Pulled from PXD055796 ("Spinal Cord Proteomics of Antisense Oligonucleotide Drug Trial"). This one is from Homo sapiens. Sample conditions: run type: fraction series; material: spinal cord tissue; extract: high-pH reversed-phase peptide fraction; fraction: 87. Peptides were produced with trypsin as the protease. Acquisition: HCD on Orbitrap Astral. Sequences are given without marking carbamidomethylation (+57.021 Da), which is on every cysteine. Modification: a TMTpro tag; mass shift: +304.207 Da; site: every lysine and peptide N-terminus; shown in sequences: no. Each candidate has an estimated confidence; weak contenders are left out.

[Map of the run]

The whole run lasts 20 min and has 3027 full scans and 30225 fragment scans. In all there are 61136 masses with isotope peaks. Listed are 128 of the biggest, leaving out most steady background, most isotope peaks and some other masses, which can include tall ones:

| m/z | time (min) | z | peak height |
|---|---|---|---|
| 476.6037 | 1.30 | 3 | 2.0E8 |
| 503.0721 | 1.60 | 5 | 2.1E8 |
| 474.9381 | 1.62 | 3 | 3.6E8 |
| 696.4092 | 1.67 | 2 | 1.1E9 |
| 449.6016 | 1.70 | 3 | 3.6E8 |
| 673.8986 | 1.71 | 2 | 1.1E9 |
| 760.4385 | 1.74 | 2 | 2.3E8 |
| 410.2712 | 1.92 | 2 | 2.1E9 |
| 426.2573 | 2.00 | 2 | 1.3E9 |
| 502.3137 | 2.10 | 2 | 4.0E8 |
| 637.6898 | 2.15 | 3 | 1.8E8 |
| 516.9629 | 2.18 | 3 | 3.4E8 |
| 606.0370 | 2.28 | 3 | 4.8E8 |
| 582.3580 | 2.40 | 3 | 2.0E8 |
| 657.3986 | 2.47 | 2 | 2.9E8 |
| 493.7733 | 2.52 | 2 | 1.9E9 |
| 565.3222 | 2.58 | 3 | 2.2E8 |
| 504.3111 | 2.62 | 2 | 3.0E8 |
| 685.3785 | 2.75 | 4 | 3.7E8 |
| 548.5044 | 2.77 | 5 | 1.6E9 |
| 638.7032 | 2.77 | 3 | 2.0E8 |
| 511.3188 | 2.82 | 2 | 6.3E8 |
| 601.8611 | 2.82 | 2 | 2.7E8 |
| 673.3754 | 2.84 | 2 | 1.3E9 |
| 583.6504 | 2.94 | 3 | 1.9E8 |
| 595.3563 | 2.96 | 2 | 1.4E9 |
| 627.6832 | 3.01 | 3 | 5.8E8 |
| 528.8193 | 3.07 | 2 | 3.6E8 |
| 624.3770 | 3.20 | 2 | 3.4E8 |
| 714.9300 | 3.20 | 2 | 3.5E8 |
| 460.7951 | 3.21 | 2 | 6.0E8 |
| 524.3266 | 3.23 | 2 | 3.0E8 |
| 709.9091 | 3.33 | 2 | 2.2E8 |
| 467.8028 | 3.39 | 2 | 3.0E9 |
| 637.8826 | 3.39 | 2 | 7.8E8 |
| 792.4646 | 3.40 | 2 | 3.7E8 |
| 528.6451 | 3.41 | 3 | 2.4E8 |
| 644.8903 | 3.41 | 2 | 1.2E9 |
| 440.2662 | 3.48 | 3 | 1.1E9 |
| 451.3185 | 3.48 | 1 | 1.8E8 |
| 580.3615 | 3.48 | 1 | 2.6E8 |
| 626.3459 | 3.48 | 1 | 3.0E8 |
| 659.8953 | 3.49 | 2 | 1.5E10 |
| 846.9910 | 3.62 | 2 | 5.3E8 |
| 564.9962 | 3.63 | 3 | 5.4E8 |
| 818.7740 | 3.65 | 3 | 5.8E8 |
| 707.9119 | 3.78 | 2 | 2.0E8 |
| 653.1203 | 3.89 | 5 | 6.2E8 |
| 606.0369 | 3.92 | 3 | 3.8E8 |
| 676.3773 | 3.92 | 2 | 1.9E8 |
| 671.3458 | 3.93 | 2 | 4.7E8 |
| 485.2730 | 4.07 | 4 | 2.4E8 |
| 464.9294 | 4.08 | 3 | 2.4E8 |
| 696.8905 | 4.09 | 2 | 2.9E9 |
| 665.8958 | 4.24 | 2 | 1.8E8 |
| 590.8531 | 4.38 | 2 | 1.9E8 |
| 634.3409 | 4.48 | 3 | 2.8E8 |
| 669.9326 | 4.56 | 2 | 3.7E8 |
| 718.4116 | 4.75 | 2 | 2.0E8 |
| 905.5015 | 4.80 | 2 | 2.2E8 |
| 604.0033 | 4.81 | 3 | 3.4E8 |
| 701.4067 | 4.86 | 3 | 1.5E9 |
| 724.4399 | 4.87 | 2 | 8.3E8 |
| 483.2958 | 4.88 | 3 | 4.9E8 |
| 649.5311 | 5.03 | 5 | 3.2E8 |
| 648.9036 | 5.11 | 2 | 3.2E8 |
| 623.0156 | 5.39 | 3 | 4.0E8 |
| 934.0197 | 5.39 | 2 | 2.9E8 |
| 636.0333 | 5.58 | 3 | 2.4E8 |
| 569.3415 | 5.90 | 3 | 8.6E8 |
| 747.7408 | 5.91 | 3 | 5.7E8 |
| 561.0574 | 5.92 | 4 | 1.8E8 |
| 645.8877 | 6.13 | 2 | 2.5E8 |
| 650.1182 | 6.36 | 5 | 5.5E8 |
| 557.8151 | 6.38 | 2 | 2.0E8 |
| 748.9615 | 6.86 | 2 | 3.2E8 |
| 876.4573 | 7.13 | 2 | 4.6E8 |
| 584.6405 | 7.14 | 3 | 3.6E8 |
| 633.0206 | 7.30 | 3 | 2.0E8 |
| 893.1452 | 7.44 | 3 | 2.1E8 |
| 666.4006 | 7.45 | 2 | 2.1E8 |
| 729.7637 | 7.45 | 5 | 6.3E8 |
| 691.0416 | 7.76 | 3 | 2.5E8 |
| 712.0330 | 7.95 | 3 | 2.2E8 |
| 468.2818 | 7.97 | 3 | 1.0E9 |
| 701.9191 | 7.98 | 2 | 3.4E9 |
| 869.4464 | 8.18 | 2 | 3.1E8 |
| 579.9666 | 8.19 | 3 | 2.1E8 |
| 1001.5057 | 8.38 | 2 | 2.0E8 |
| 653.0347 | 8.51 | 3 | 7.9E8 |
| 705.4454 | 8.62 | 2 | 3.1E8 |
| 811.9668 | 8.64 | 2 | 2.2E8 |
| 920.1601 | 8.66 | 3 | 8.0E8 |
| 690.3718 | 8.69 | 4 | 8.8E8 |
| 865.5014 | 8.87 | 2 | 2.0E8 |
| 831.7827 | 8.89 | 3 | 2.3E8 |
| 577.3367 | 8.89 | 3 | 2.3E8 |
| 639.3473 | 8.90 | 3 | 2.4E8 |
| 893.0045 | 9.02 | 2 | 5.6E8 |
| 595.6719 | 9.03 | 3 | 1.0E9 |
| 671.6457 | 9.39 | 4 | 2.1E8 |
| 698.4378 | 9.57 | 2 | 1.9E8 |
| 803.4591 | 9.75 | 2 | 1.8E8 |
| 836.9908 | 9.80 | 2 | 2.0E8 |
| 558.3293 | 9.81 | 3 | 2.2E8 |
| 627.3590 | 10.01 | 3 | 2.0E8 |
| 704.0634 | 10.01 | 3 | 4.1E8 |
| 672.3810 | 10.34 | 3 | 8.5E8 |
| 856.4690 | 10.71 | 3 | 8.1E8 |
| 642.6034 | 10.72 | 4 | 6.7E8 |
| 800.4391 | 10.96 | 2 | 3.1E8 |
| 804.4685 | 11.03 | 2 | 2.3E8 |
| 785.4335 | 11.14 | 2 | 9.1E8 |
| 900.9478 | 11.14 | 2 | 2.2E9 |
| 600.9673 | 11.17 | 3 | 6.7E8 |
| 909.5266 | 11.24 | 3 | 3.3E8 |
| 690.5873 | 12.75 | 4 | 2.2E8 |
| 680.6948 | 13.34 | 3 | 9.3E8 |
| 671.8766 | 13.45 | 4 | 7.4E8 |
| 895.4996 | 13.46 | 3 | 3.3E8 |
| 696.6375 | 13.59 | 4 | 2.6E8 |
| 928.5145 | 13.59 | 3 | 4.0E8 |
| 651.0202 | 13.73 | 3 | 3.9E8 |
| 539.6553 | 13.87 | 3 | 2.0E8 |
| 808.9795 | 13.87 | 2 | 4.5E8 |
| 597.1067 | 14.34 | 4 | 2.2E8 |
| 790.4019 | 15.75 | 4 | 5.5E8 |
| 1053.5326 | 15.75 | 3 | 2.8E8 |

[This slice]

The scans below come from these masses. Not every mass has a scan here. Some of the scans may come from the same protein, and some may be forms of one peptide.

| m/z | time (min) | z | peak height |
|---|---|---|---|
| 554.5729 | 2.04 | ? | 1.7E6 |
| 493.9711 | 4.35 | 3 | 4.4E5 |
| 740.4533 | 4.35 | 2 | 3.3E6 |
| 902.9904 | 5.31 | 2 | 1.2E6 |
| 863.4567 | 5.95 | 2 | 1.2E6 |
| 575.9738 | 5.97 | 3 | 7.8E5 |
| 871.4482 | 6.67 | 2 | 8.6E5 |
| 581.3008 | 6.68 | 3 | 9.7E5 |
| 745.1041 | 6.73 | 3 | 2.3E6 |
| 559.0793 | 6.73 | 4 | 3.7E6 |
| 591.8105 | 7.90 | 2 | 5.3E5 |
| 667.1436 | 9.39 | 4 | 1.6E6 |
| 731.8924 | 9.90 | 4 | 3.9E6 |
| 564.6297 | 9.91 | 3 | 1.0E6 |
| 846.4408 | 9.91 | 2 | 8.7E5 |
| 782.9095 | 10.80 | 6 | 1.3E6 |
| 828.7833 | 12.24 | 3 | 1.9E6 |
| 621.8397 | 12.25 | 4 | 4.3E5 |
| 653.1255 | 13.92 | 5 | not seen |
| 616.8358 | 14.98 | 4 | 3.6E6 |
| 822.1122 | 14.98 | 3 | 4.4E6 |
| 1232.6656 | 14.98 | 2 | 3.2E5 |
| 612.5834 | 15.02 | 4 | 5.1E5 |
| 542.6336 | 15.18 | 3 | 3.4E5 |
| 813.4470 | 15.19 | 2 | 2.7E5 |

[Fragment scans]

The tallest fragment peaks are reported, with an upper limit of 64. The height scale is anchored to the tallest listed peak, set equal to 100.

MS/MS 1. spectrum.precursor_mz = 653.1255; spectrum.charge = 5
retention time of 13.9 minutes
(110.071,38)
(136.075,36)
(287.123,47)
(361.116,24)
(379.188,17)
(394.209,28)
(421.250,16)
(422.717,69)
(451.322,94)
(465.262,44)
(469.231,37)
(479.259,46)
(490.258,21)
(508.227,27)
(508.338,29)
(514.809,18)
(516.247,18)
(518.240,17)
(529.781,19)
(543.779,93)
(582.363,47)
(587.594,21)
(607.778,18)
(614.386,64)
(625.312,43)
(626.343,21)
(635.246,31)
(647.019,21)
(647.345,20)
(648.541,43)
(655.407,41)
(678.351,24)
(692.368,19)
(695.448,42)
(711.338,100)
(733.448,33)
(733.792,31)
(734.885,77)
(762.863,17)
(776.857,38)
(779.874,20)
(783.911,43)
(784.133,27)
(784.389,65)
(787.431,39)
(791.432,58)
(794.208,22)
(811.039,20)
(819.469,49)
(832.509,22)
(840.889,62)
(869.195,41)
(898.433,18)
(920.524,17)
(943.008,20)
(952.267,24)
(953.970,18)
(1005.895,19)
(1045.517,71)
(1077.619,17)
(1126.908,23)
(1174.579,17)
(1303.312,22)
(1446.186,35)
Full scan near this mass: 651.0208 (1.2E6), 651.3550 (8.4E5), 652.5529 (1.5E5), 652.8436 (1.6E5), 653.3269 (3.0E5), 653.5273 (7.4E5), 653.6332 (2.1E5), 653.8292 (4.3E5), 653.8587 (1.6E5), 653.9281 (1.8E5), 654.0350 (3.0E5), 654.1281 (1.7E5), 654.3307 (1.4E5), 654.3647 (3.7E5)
Assignments:
H immonium 110.071
Y immonium 136.075
internal-CEA 361.116
b4^2 394.209
b5^2 422.717
y1 451.322
b6^2 479.259
y9^3 490.258
internal-LICE 516.247
b7^2 543.779
y2 582.363
b8^2 625.312
y8^2 678.351
y3 695.448
b10^2 711.338
y9^2 734.885
b11^2 776.857
y10^2 791.432
y4 832.509
b12^2 840.889
b14^2 953.970
ID: MVHN(deam)GIEYGDMQLICEAYHLMK
Posterior probability: 85%

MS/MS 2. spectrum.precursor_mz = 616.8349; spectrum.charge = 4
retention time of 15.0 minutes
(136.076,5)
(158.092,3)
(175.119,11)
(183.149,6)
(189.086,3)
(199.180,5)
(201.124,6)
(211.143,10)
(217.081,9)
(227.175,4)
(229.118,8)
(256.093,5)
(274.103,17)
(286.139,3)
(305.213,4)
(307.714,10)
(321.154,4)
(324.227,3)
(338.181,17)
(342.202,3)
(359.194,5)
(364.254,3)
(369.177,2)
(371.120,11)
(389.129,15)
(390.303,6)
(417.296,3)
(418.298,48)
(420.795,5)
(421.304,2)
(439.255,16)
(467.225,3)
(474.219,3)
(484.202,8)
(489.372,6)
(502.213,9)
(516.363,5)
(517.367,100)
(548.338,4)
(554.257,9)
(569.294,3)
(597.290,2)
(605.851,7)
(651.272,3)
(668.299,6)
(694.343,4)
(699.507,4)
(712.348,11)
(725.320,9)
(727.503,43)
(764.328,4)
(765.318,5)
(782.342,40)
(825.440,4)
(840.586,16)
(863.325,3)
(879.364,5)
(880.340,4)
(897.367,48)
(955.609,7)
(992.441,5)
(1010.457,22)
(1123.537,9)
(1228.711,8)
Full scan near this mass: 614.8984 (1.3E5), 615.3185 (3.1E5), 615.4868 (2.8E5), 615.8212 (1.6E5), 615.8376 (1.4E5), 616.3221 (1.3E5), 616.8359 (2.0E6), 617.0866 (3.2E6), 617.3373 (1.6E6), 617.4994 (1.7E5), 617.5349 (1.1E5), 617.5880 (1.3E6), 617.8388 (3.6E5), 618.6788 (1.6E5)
Assignments:
Y immonium 136.076
y1-NH3 158.092
y1 175.119
internal-PL-CO 183.149
internal-DT-CO 189.086
internal-LL-CO 199.180
internal-LD-CO 201.124
internal-PL 211.143
internal-DT 217.081
internal-LL 227.175
internal-LD 229.118
internal-DTG-H2O 256.093
internal-DTG 274.103
internal-GDI 286.139
whole tag 305.213
y2-NH3 321.154
internal-PLL 324.227
y2 338.181
internal-LLD 342.202
internal-DTGD 389.129
a1 390.303
b1 418.298
internal-PLLD 439.255
y3 467.225
a2 489.372
b2 517.367
y4 554.257
y5-NH3 651.272
y5 668.299
a4 699.507
y6 725.320
b4 727.503
y7-H2O 764.328
y7-NH3 765.318
y7 782.342
b5 840.586
y8-H2O 879.364
y8-NH3 880.340
y8 897.367
b6 955.609
y9-H2O 992.441
y9 1010.457
y10 1123.537
b9 1228.711
ID: LVPLLDTGDIIIDGGNSEYR
Posterior probability: 99%

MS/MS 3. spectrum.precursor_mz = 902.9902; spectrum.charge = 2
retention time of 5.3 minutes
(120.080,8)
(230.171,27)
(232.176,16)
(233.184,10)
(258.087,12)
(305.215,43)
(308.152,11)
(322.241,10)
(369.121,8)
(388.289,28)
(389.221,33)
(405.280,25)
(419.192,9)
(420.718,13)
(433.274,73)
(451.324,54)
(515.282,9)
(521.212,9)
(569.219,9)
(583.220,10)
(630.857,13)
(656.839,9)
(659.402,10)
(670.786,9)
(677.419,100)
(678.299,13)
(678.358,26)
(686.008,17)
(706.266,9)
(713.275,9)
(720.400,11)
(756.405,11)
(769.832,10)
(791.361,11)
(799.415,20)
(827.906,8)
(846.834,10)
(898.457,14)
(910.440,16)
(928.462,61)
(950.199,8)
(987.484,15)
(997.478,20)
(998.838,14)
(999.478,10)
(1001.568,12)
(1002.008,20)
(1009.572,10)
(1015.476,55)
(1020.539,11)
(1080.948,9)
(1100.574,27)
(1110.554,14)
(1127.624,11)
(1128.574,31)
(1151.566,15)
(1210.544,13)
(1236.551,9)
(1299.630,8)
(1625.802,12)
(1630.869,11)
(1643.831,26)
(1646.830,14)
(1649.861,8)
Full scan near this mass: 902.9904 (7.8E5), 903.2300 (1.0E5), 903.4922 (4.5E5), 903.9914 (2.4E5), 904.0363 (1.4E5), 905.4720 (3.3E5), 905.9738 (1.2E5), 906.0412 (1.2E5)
Assignments:
whole tag 305.215
a1 405.280
b1 433.274
y1 451.324
y3-H2O 659.402
y3 677.419
b3 678.358
b5-H2O 910.440
b5 928.462
b6-H2O 997.478
b6 1015.476
a7 1100.574
b7-H2O 1110.554
y7 1127.624
b7 1128.574
ID: QMNYSSLPEK
Posterior probability: 99%

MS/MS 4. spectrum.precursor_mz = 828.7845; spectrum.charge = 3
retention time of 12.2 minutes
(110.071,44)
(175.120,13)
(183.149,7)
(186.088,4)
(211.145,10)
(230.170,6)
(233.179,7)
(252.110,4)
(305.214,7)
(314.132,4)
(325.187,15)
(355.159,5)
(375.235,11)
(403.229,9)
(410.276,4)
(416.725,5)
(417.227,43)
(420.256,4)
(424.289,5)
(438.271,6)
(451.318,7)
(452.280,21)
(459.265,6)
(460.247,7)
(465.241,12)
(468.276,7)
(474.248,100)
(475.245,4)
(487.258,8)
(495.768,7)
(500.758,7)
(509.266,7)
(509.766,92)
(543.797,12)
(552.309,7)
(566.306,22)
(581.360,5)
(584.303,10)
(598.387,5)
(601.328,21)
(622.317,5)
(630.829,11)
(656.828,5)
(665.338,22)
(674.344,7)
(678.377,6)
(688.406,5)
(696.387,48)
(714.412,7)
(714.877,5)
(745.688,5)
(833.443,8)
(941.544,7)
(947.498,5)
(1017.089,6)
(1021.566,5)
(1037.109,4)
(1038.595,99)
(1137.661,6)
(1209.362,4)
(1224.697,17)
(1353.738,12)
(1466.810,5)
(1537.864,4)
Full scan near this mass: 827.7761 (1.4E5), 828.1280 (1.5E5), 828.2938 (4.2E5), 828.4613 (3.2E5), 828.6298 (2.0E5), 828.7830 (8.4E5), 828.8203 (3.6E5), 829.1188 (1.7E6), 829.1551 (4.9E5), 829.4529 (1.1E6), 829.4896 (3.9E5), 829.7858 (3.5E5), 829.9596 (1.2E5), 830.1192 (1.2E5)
Assignments:
H immonium 110.071
y1 175.120
internal-PL-CO 183.149
internal-NA 186.088
internal-PL 211.145
internal-HN 252.110
whole tag 305.214
internal-PES 314.132
internal-PLN 325.187
y3 375.235
b4^2 417.227
internal-PLNL 438.271
b5-H2O^2 465.241
b1 468.276
b5^2 474.248
y4-NH3 487.258
b6-H2O^2 500.758
b6^2 509.766
b7^2 566.306
b2 581.360
y5-NH3 584.303
y5 601.328
b8-NH3^2 622.317
b8^2 630.829
b9-H2O^2 665.338
b9^2 674.344
b3-H2O 678.377
b3 696.387
y6 714.412
b10-H2O^2 714.877
b4 833.443
y8 941.544
b5 947.498
y9-NH3 1021.566
y9 1038.595
y10 1137.661
y11 1224.697
y12 1353.738
y13 1466.810
y14 1537.864
ID: YLDHNALESVPLNLPESLR
Posterior probability: 99%

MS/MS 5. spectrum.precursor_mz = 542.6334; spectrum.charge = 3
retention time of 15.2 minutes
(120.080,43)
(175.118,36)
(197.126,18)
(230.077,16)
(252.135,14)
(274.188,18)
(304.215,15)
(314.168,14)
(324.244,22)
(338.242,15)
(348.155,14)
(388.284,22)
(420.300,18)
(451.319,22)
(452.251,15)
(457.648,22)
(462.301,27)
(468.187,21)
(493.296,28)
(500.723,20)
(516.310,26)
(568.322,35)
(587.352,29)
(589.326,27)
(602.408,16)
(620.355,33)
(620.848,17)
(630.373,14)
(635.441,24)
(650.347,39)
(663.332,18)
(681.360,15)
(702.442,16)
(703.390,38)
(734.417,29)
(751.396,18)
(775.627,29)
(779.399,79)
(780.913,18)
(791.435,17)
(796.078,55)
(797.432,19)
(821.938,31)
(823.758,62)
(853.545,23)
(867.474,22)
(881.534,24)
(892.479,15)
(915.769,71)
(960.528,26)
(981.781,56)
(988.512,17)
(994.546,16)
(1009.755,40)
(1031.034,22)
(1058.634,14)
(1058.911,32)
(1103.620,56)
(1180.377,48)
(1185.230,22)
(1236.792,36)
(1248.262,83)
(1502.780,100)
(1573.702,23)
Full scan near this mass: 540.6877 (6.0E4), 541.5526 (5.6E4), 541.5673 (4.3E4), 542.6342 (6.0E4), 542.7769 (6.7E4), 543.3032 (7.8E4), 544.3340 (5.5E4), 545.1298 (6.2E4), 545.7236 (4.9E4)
Assignments:
F immonium 120.080
y1 175.118
y2 274.188
y4 516.310
y5 587.352
b3 650.347
y6 734.417
a4 751.396
b4 779.399
b5 892.479
ID: MVDELFAEIVR
Posterior probability: 99%

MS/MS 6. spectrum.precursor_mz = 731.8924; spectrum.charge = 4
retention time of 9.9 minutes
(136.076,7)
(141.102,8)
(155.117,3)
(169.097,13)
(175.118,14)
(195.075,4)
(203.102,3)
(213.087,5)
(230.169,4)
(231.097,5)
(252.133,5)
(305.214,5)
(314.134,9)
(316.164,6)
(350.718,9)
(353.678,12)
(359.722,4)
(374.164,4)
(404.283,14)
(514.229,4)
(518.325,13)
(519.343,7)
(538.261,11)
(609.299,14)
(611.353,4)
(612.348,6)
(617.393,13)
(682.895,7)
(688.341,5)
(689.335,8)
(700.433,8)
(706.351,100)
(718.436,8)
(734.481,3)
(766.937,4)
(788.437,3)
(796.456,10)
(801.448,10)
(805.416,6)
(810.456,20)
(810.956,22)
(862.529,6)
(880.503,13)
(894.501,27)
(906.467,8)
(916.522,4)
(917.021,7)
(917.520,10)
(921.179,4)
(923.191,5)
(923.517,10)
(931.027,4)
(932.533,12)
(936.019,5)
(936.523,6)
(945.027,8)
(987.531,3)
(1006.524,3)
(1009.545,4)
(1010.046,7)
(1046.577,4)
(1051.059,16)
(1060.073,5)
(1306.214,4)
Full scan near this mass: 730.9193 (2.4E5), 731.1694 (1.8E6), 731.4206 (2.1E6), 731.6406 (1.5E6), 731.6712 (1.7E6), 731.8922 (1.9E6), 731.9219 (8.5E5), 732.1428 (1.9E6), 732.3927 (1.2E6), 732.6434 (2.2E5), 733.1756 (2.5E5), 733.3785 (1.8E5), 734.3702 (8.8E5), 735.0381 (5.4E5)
Assignments:
Y immonium 136.076
internal-PA-CO 141.102
internal-PA 169.097
y1 175.118
internal-TE-CO 203.102
internal-TE-H2O 213.087
internal-TE 231.097
whole tag 305.214
internal-PAF 316.164
y6^2 353.678
y3-NH3 374.164
b1 404.283
b2 518.325
y4 538.261
y5 609.299
b3 617.393
b9^2 682.895
y6-H2O 688.341
b4-H2O 700.433
y6 706.351
b4 718.436
b11^2 766.937
b12-H2O^2 801.448
y7 805.416
b12^2 810.456
b12^2 13C 810.956
b14^2 894.501
y8 906.467
b6 932.533
b15-H2O^2 936.019
b15-NH3^2 936.523
b15^2 945.027
b16^2 1009.545
b16^2 13C 1010.046
b17-H2O^2 1051.059
b17^2 1060.073
ID: VNVTVDYIRPASPATETVPAFSER with an M+1 precursor
Posterior probability: 99%

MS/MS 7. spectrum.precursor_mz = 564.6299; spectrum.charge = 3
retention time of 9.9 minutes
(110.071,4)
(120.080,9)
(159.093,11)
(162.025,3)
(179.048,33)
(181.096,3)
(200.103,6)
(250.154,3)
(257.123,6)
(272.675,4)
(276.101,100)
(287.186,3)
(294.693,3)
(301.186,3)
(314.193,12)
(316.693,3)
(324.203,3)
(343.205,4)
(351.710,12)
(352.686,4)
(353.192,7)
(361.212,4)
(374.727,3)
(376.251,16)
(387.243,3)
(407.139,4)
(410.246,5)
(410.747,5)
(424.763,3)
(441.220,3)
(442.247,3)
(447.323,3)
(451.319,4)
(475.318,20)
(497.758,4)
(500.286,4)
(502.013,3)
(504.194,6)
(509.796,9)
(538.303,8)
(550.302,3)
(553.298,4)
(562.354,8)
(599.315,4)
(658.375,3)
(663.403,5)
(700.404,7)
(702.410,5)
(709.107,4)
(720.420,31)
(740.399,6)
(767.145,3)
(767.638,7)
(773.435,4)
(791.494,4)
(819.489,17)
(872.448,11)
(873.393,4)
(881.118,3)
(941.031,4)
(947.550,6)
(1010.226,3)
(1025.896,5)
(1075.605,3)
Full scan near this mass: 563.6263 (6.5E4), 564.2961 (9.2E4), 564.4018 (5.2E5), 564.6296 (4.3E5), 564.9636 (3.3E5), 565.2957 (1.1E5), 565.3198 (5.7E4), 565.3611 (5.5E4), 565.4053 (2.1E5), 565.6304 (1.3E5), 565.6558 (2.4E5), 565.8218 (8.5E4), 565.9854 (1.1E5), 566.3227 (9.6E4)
Assignments:
y1 179.048
internal-QA 200.103
internal-QAG 257.123
y2 276.101
b1 376.251
y3 407.139
a2 447.323
b2 475.318
y4 504.194
b3 562.354
b4 663.403
b5-H2O 702.410
b5 720.420
a6 791.494
b6 819.489
y8 873.393
b7 947.550
b9 1075.605
ID: AVSTGVQAGIPMPC
Posterior probability: 99%

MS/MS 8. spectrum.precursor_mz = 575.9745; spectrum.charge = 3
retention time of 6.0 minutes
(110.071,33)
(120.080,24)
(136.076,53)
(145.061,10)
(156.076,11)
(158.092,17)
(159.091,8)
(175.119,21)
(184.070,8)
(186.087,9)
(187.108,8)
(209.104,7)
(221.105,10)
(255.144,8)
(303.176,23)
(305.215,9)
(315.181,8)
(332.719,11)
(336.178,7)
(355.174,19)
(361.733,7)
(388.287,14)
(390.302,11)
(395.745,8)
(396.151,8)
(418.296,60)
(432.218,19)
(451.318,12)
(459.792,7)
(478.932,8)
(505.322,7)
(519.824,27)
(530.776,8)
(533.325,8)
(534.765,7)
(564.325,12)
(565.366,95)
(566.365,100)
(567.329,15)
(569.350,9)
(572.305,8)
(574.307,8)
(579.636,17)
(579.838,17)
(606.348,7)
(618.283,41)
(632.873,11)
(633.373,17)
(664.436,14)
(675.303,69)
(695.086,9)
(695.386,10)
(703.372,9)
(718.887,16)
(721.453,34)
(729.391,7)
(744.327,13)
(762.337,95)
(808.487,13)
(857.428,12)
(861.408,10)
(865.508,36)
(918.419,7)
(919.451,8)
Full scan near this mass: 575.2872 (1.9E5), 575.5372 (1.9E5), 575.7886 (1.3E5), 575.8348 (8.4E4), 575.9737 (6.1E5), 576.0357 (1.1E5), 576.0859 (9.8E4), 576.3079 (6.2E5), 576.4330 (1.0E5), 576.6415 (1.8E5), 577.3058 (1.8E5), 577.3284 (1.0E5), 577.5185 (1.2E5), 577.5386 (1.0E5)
Assignments:
F immonium 120.080
internal-GS 145.061
y1-NH3 158.092
y1 175.119
internal-VS 187.108
y3 303.176
whole tag 305.215
a1 390.302
b1 418.296
y4 432.218
b2 565.366
y6 618.283
b3 664.436
y7 675.303
b4 721.453
y8-H2O 744.327
y8 762.337
b5 808.487
y9 861.408
b6 865.508
y10 918.419
ID: LFVGSGVSGGEEGAR
Posterior probability: 99%

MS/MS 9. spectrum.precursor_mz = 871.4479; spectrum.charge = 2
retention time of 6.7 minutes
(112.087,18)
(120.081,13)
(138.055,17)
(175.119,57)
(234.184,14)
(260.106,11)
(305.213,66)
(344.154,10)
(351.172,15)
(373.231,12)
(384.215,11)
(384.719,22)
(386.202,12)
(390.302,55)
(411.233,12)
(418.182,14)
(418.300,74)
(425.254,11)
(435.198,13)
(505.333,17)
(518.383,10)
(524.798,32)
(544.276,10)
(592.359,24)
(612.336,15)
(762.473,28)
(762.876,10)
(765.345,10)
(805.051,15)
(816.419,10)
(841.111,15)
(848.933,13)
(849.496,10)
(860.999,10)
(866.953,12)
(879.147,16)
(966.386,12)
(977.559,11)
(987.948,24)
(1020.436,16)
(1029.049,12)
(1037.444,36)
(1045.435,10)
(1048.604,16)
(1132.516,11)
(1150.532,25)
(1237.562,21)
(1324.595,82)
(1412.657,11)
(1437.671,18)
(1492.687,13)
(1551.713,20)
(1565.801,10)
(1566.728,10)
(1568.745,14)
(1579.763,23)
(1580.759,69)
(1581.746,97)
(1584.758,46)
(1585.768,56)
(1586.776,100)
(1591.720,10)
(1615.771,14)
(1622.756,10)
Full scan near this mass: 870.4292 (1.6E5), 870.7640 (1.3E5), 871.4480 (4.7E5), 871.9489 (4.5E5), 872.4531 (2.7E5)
Assignments:
R-NH3 immonium 112.087
y1 175.119
whole tag 305.213
internal-GSQA 344.154
internal-LGSQ 386.202
a1 390.302
y3-NH3 418.182
b1 418.300
y3 435.198
b2 505.333
b3 592.359
b5 762.473
y6 765.345
b6 849.496
b7 977.559
y9-NH3 1020.436
y9 1037.444
b8 1048.604
y10-H2O 1132.516
y10 1150.532
y11 1237.562
y12 1324.595
ID: ISSLGSQAMQMER
Posterior probability: 99%

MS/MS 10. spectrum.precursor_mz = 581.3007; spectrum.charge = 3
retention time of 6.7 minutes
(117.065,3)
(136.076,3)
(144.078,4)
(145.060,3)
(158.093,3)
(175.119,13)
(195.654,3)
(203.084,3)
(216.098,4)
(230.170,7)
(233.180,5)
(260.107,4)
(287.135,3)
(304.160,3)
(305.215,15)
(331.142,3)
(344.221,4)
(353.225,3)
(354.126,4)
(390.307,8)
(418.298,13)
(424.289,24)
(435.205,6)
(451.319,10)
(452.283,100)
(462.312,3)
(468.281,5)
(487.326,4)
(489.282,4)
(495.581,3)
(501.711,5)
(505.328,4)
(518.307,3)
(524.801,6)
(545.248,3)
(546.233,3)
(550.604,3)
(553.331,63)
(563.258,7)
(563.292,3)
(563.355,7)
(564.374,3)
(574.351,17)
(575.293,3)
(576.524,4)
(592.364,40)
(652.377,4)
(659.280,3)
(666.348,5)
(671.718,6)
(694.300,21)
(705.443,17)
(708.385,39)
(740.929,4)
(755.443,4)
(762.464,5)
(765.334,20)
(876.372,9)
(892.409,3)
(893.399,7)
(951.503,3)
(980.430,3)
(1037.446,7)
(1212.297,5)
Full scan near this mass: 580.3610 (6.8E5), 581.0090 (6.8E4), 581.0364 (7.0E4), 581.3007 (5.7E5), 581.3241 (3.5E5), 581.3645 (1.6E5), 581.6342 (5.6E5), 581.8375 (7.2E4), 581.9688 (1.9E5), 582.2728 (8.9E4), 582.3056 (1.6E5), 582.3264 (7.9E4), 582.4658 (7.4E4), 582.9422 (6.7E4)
Same neutral mass as scan 9, at another charge and at about the same time. Recurring here: that scan's b1, b2, b3, b5, y1, y3, y6 and y9.
Assignments:
y1-NH3 158.093
y1 175.119
y2-NH3 287.135
y2 304.160
whole tag 305.215
internal-QAM 331.142
a1 390.307
b1 418.298
y3 435.205
b2-H2O 487.326
b2 505.328
y4-H2O 545.248
y4-NH3 546.233
y4 563.258
a3 564.374
b3-H2O 574.351
prec-H2O^3 575.293
b3 592.364
y5 694.300
b4 705.443
b5 762.464
y6 765.334
y7-NH3 876.372
y7 893.399
y8 980.430
y9 1037.446
ID: ISSLGSQAMQMER
Posterior probability: 99%

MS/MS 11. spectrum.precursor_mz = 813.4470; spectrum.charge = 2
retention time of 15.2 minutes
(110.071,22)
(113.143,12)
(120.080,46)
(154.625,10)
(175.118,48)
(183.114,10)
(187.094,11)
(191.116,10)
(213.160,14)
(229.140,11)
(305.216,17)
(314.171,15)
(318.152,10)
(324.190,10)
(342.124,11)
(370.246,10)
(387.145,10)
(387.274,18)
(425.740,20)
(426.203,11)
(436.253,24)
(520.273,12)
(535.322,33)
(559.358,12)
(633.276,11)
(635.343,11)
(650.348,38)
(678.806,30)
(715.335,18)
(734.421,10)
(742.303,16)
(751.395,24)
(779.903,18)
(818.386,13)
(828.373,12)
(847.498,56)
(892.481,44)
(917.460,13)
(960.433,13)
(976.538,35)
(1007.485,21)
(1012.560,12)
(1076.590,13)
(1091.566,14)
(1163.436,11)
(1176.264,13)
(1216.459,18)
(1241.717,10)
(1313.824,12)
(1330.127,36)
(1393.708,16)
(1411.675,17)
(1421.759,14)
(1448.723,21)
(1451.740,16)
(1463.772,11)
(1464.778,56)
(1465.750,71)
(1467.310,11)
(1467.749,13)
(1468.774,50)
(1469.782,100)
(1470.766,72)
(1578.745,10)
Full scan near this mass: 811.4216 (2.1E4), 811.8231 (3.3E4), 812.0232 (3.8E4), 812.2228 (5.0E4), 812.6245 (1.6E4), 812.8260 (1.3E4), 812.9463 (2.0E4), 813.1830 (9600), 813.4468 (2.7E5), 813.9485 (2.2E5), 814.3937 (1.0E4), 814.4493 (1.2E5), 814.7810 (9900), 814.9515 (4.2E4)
Same neutral mass as scan 5, at another charge and at about the same time. Shared peaks include scan 5's b3, b5, y1 and y6.
Assignments:
F immonium 120.080
y1 175.118
internal-AEI 314.171
y3-NH3 370.246
y3 387.274
b1 436.253
b2 535.322
b3 650.348
y6 734.421
y7 847.498
b5 892.481
y8 976.538
y9 1091.566
ID: MVDELFAEIVR
Posterior probability: 99%

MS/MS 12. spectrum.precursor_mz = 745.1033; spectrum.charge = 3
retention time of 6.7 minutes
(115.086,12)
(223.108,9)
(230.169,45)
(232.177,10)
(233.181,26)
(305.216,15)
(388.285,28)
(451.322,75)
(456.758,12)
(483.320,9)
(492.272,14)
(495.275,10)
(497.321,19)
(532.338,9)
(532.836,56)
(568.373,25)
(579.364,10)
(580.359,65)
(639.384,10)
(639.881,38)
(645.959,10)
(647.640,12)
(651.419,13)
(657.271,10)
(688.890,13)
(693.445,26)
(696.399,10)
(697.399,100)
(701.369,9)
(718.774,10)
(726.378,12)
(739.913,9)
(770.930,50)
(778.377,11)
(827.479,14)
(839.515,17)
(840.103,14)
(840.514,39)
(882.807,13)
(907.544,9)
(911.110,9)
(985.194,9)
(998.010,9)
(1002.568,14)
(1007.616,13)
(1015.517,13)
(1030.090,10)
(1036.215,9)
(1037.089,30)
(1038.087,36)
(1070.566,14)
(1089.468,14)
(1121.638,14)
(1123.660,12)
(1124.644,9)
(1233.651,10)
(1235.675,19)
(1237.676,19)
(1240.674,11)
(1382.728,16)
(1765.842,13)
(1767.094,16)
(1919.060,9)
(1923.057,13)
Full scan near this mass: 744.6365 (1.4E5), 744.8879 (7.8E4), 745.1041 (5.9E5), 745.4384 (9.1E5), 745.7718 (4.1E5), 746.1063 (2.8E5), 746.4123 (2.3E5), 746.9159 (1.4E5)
Assignments:
whole tag 305.216
y1 451.322
b4^2 497.321
b5^2 532.836
y2 580.359
b7^2 639.881
b8-NH3^2 688.890
y3 693.445
b8^2 697.399
b9^2 770.930
b10^2 827.479
y4 840.514
y6 1070.566
y8 1240.674
ID: KAGQAVDDFIEK
Posterior probability: 99%

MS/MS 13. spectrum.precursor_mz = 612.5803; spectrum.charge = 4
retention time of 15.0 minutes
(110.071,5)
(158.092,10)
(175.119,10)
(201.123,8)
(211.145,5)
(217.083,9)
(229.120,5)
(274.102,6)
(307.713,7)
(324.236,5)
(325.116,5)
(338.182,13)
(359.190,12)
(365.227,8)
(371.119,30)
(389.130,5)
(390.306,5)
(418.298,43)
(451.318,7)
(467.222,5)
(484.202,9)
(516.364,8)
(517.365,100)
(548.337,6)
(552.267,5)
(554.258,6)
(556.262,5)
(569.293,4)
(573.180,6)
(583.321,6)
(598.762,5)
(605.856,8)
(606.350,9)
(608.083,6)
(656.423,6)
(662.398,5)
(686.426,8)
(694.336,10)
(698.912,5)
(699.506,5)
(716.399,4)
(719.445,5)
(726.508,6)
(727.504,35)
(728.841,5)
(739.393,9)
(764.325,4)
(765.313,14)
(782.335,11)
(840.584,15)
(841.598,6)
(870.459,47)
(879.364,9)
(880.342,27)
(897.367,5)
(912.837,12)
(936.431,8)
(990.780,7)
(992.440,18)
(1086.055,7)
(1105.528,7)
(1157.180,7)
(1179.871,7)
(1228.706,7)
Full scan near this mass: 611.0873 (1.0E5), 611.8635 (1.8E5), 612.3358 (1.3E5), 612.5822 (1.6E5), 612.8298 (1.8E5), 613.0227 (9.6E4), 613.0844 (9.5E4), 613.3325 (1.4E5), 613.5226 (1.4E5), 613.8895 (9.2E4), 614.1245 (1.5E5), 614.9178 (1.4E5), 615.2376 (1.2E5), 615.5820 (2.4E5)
Assignments: -
ID: unknown

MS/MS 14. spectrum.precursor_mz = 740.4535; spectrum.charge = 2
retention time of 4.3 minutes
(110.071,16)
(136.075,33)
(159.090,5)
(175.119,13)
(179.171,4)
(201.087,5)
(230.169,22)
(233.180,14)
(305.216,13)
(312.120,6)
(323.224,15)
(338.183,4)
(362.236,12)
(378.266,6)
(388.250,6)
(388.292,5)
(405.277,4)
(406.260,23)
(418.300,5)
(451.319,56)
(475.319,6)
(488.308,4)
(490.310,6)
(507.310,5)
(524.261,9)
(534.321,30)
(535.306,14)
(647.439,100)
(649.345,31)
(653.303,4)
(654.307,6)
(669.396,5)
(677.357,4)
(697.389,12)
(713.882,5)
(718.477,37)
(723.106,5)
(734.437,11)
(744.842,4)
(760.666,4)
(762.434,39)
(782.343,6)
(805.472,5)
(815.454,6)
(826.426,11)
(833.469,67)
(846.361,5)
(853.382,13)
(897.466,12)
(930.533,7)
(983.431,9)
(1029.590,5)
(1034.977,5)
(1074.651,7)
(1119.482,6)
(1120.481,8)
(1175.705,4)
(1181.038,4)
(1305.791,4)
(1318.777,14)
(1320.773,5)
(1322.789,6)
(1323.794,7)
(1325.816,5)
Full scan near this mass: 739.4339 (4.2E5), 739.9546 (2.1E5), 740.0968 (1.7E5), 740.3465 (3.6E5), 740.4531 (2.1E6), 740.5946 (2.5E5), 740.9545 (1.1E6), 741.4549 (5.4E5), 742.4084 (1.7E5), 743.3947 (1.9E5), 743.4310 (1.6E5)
Assignments:
whole tag 305.216
a1 378.266
b1 406.260
y1 451.319
a2 507.310
b2 535.306
y3 647.439
b3 649.345
y4 718.477
a4 734.437
b4 762.434
a5 805.472
b5-H2O 815.454
b5 833.469
b6 930.533
b7 1029.590
y7 1074.651
ID: TENLAPVK
Posterior probability: 99%

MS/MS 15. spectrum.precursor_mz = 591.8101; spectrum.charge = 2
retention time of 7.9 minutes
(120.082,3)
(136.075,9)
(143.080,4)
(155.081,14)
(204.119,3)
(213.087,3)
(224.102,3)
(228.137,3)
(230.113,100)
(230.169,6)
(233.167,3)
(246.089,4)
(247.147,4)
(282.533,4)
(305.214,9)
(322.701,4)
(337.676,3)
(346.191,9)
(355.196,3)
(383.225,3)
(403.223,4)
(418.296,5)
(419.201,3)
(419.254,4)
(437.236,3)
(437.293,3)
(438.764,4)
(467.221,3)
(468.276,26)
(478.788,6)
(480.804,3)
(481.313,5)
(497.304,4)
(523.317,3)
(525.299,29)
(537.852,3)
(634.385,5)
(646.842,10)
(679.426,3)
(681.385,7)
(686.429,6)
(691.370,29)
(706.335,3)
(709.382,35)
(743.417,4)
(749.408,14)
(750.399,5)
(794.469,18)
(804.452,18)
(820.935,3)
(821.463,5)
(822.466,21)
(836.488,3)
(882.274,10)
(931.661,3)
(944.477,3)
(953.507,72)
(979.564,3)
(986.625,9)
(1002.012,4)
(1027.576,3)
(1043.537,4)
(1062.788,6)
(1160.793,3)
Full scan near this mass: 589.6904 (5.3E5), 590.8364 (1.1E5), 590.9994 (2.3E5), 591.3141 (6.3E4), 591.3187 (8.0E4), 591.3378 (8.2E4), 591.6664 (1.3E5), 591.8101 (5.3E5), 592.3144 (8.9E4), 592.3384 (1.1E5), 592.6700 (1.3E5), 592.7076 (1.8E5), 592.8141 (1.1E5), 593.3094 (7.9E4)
Assignments:
Y immonium 136.075
internal-GP 155.081
y3 230.113
whole tag 305.214
internal-GPSL 355.196
b1 468.276
a2 497.304
b2 525.299
a4 681.385
b4-H2O 691.370
b4 709.382
a5 794.469
b5-H2O 804.452
b5 822.466
b6 953.507
ID: YGPSLMPGG
Posterior probability: 98%

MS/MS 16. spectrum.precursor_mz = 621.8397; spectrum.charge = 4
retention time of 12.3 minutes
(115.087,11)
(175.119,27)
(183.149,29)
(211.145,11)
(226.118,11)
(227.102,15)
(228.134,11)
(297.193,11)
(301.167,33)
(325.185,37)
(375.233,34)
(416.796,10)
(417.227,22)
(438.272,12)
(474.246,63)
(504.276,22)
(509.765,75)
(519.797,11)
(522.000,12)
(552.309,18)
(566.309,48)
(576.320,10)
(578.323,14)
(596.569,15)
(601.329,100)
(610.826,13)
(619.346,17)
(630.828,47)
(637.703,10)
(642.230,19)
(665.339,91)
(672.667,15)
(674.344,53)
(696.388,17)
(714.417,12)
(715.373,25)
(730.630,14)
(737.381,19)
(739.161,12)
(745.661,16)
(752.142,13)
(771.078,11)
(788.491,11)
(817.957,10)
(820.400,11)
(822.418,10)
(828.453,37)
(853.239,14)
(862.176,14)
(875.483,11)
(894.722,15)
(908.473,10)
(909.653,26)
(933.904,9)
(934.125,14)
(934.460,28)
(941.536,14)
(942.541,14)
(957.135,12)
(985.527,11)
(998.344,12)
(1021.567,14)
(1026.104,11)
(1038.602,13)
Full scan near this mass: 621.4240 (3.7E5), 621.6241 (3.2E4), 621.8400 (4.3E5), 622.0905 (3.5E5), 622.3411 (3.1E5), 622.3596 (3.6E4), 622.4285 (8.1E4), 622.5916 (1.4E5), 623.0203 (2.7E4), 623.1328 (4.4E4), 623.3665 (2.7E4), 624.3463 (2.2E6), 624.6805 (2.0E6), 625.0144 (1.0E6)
Same neutral mass as scan 4, in a different charge state and at about the same time. Recurring here: that scan's b8^2, b9^2, y1, y3, y5, y6, y8 and y9.
Assignments:
y1 175.119
internal-PL-CO 183.149
internal-PL 211.145
internal-PE 227.102
internal-LN 228.134
y5^2 301.167
internal-PLN 325.185
y3 375.233
b4^2 417.227
internal-PLNL 438.272
b5^2 474.246
y4 504.276
b6^2 509.765
y9^2 519.797
b7^2 566.309
y5 601.329
b8^2 630.828
b9-H2O^2 665.339
b9^2 674.344
b3 696.388
y6 714.417
b10-NH3^2 715.373
y7 828.453
y8 941.536
y8 13C 942.541
y9-NH3 1021.567
y9 1038.602
ID: YLDHNALESVPLNLPESLR
Posterior probability: 99%

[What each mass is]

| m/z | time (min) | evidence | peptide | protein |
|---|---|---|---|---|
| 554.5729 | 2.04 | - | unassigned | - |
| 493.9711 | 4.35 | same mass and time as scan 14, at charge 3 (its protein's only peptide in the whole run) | TENLAPVK | FEZ1 (rests on one peptide) |
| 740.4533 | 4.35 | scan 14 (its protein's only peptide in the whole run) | TENLAPVK | FEZ1 (rests on one peptide) |
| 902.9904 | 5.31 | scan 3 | QMNYSSLPEK | RAP2C |
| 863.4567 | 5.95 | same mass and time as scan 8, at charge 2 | LFVGSGVSGGEEGAR | PGD |
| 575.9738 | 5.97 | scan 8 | LFVGSGVSGGEEGAR | PGD |
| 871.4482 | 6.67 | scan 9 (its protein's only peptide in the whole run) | ISSLGSQAMQMER | BCR (rests on one peptide) |
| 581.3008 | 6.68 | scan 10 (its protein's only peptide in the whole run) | ISSLGSQAMQMER | BCR (rests on one peptide) |
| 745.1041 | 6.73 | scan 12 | KAGQAVDDFIEK | PGD |
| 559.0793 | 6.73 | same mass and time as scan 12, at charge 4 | KAGQAVDDFIEK | PGD |
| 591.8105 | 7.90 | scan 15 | YGPSLMPGG | PGD |
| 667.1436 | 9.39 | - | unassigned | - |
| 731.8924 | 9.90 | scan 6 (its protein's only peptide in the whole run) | VNVTVDYIRPASPATETVPAFSER with an M+1 precursor | SND1 (rests on one peptide) |
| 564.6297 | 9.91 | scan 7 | AVSTGVQAGIPMPC | PGD |
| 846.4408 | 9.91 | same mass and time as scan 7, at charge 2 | AVSTGVQAGIPMPC | PGD |
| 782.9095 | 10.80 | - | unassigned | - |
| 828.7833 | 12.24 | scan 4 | YLDHNALESVPLNLPESLR | OGN |
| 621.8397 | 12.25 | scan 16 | YLDHNALESVPLNLPESLR | OGN |
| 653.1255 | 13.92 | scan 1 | MVHN(deam)GIEYGDMQLICEAYHLMK | PGD |
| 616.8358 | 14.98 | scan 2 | LVPLLDTGDIIIDGGNSEYR | PGD |
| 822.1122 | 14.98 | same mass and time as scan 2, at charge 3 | LVPLLDTGDIIIDGGNSEYR | PGD |
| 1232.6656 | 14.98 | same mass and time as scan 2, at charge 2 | LVPLLDTGDIIIDGGNSEYR | PGD |
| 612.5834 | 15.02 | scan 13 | unassigned | - |
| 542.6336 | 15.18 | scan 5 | MVDELFAEIVR | RAP2C (or a close relative) |
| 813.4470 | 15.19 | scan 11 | MVDELFAEIVR | RAP2C (or a close relative) |

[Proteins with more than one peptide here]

- Scans 1, 2, 7, 8, 12 and 15: 6 peptides of 6-phosphogluconate dehydrogenase, decarboxylating (PGD, P52209). These scans cover residues 76-107, 122-145, 185-206 and 409-422 of its 483 residues.
- Scans 3, 5 and 11: 2 peptides of Ras-related protein Rap-2c (RAP2C, Q9Y3L5). These scans cover residues 152-172 of its 183 residues. 1 of the peptides could also come from a close relative.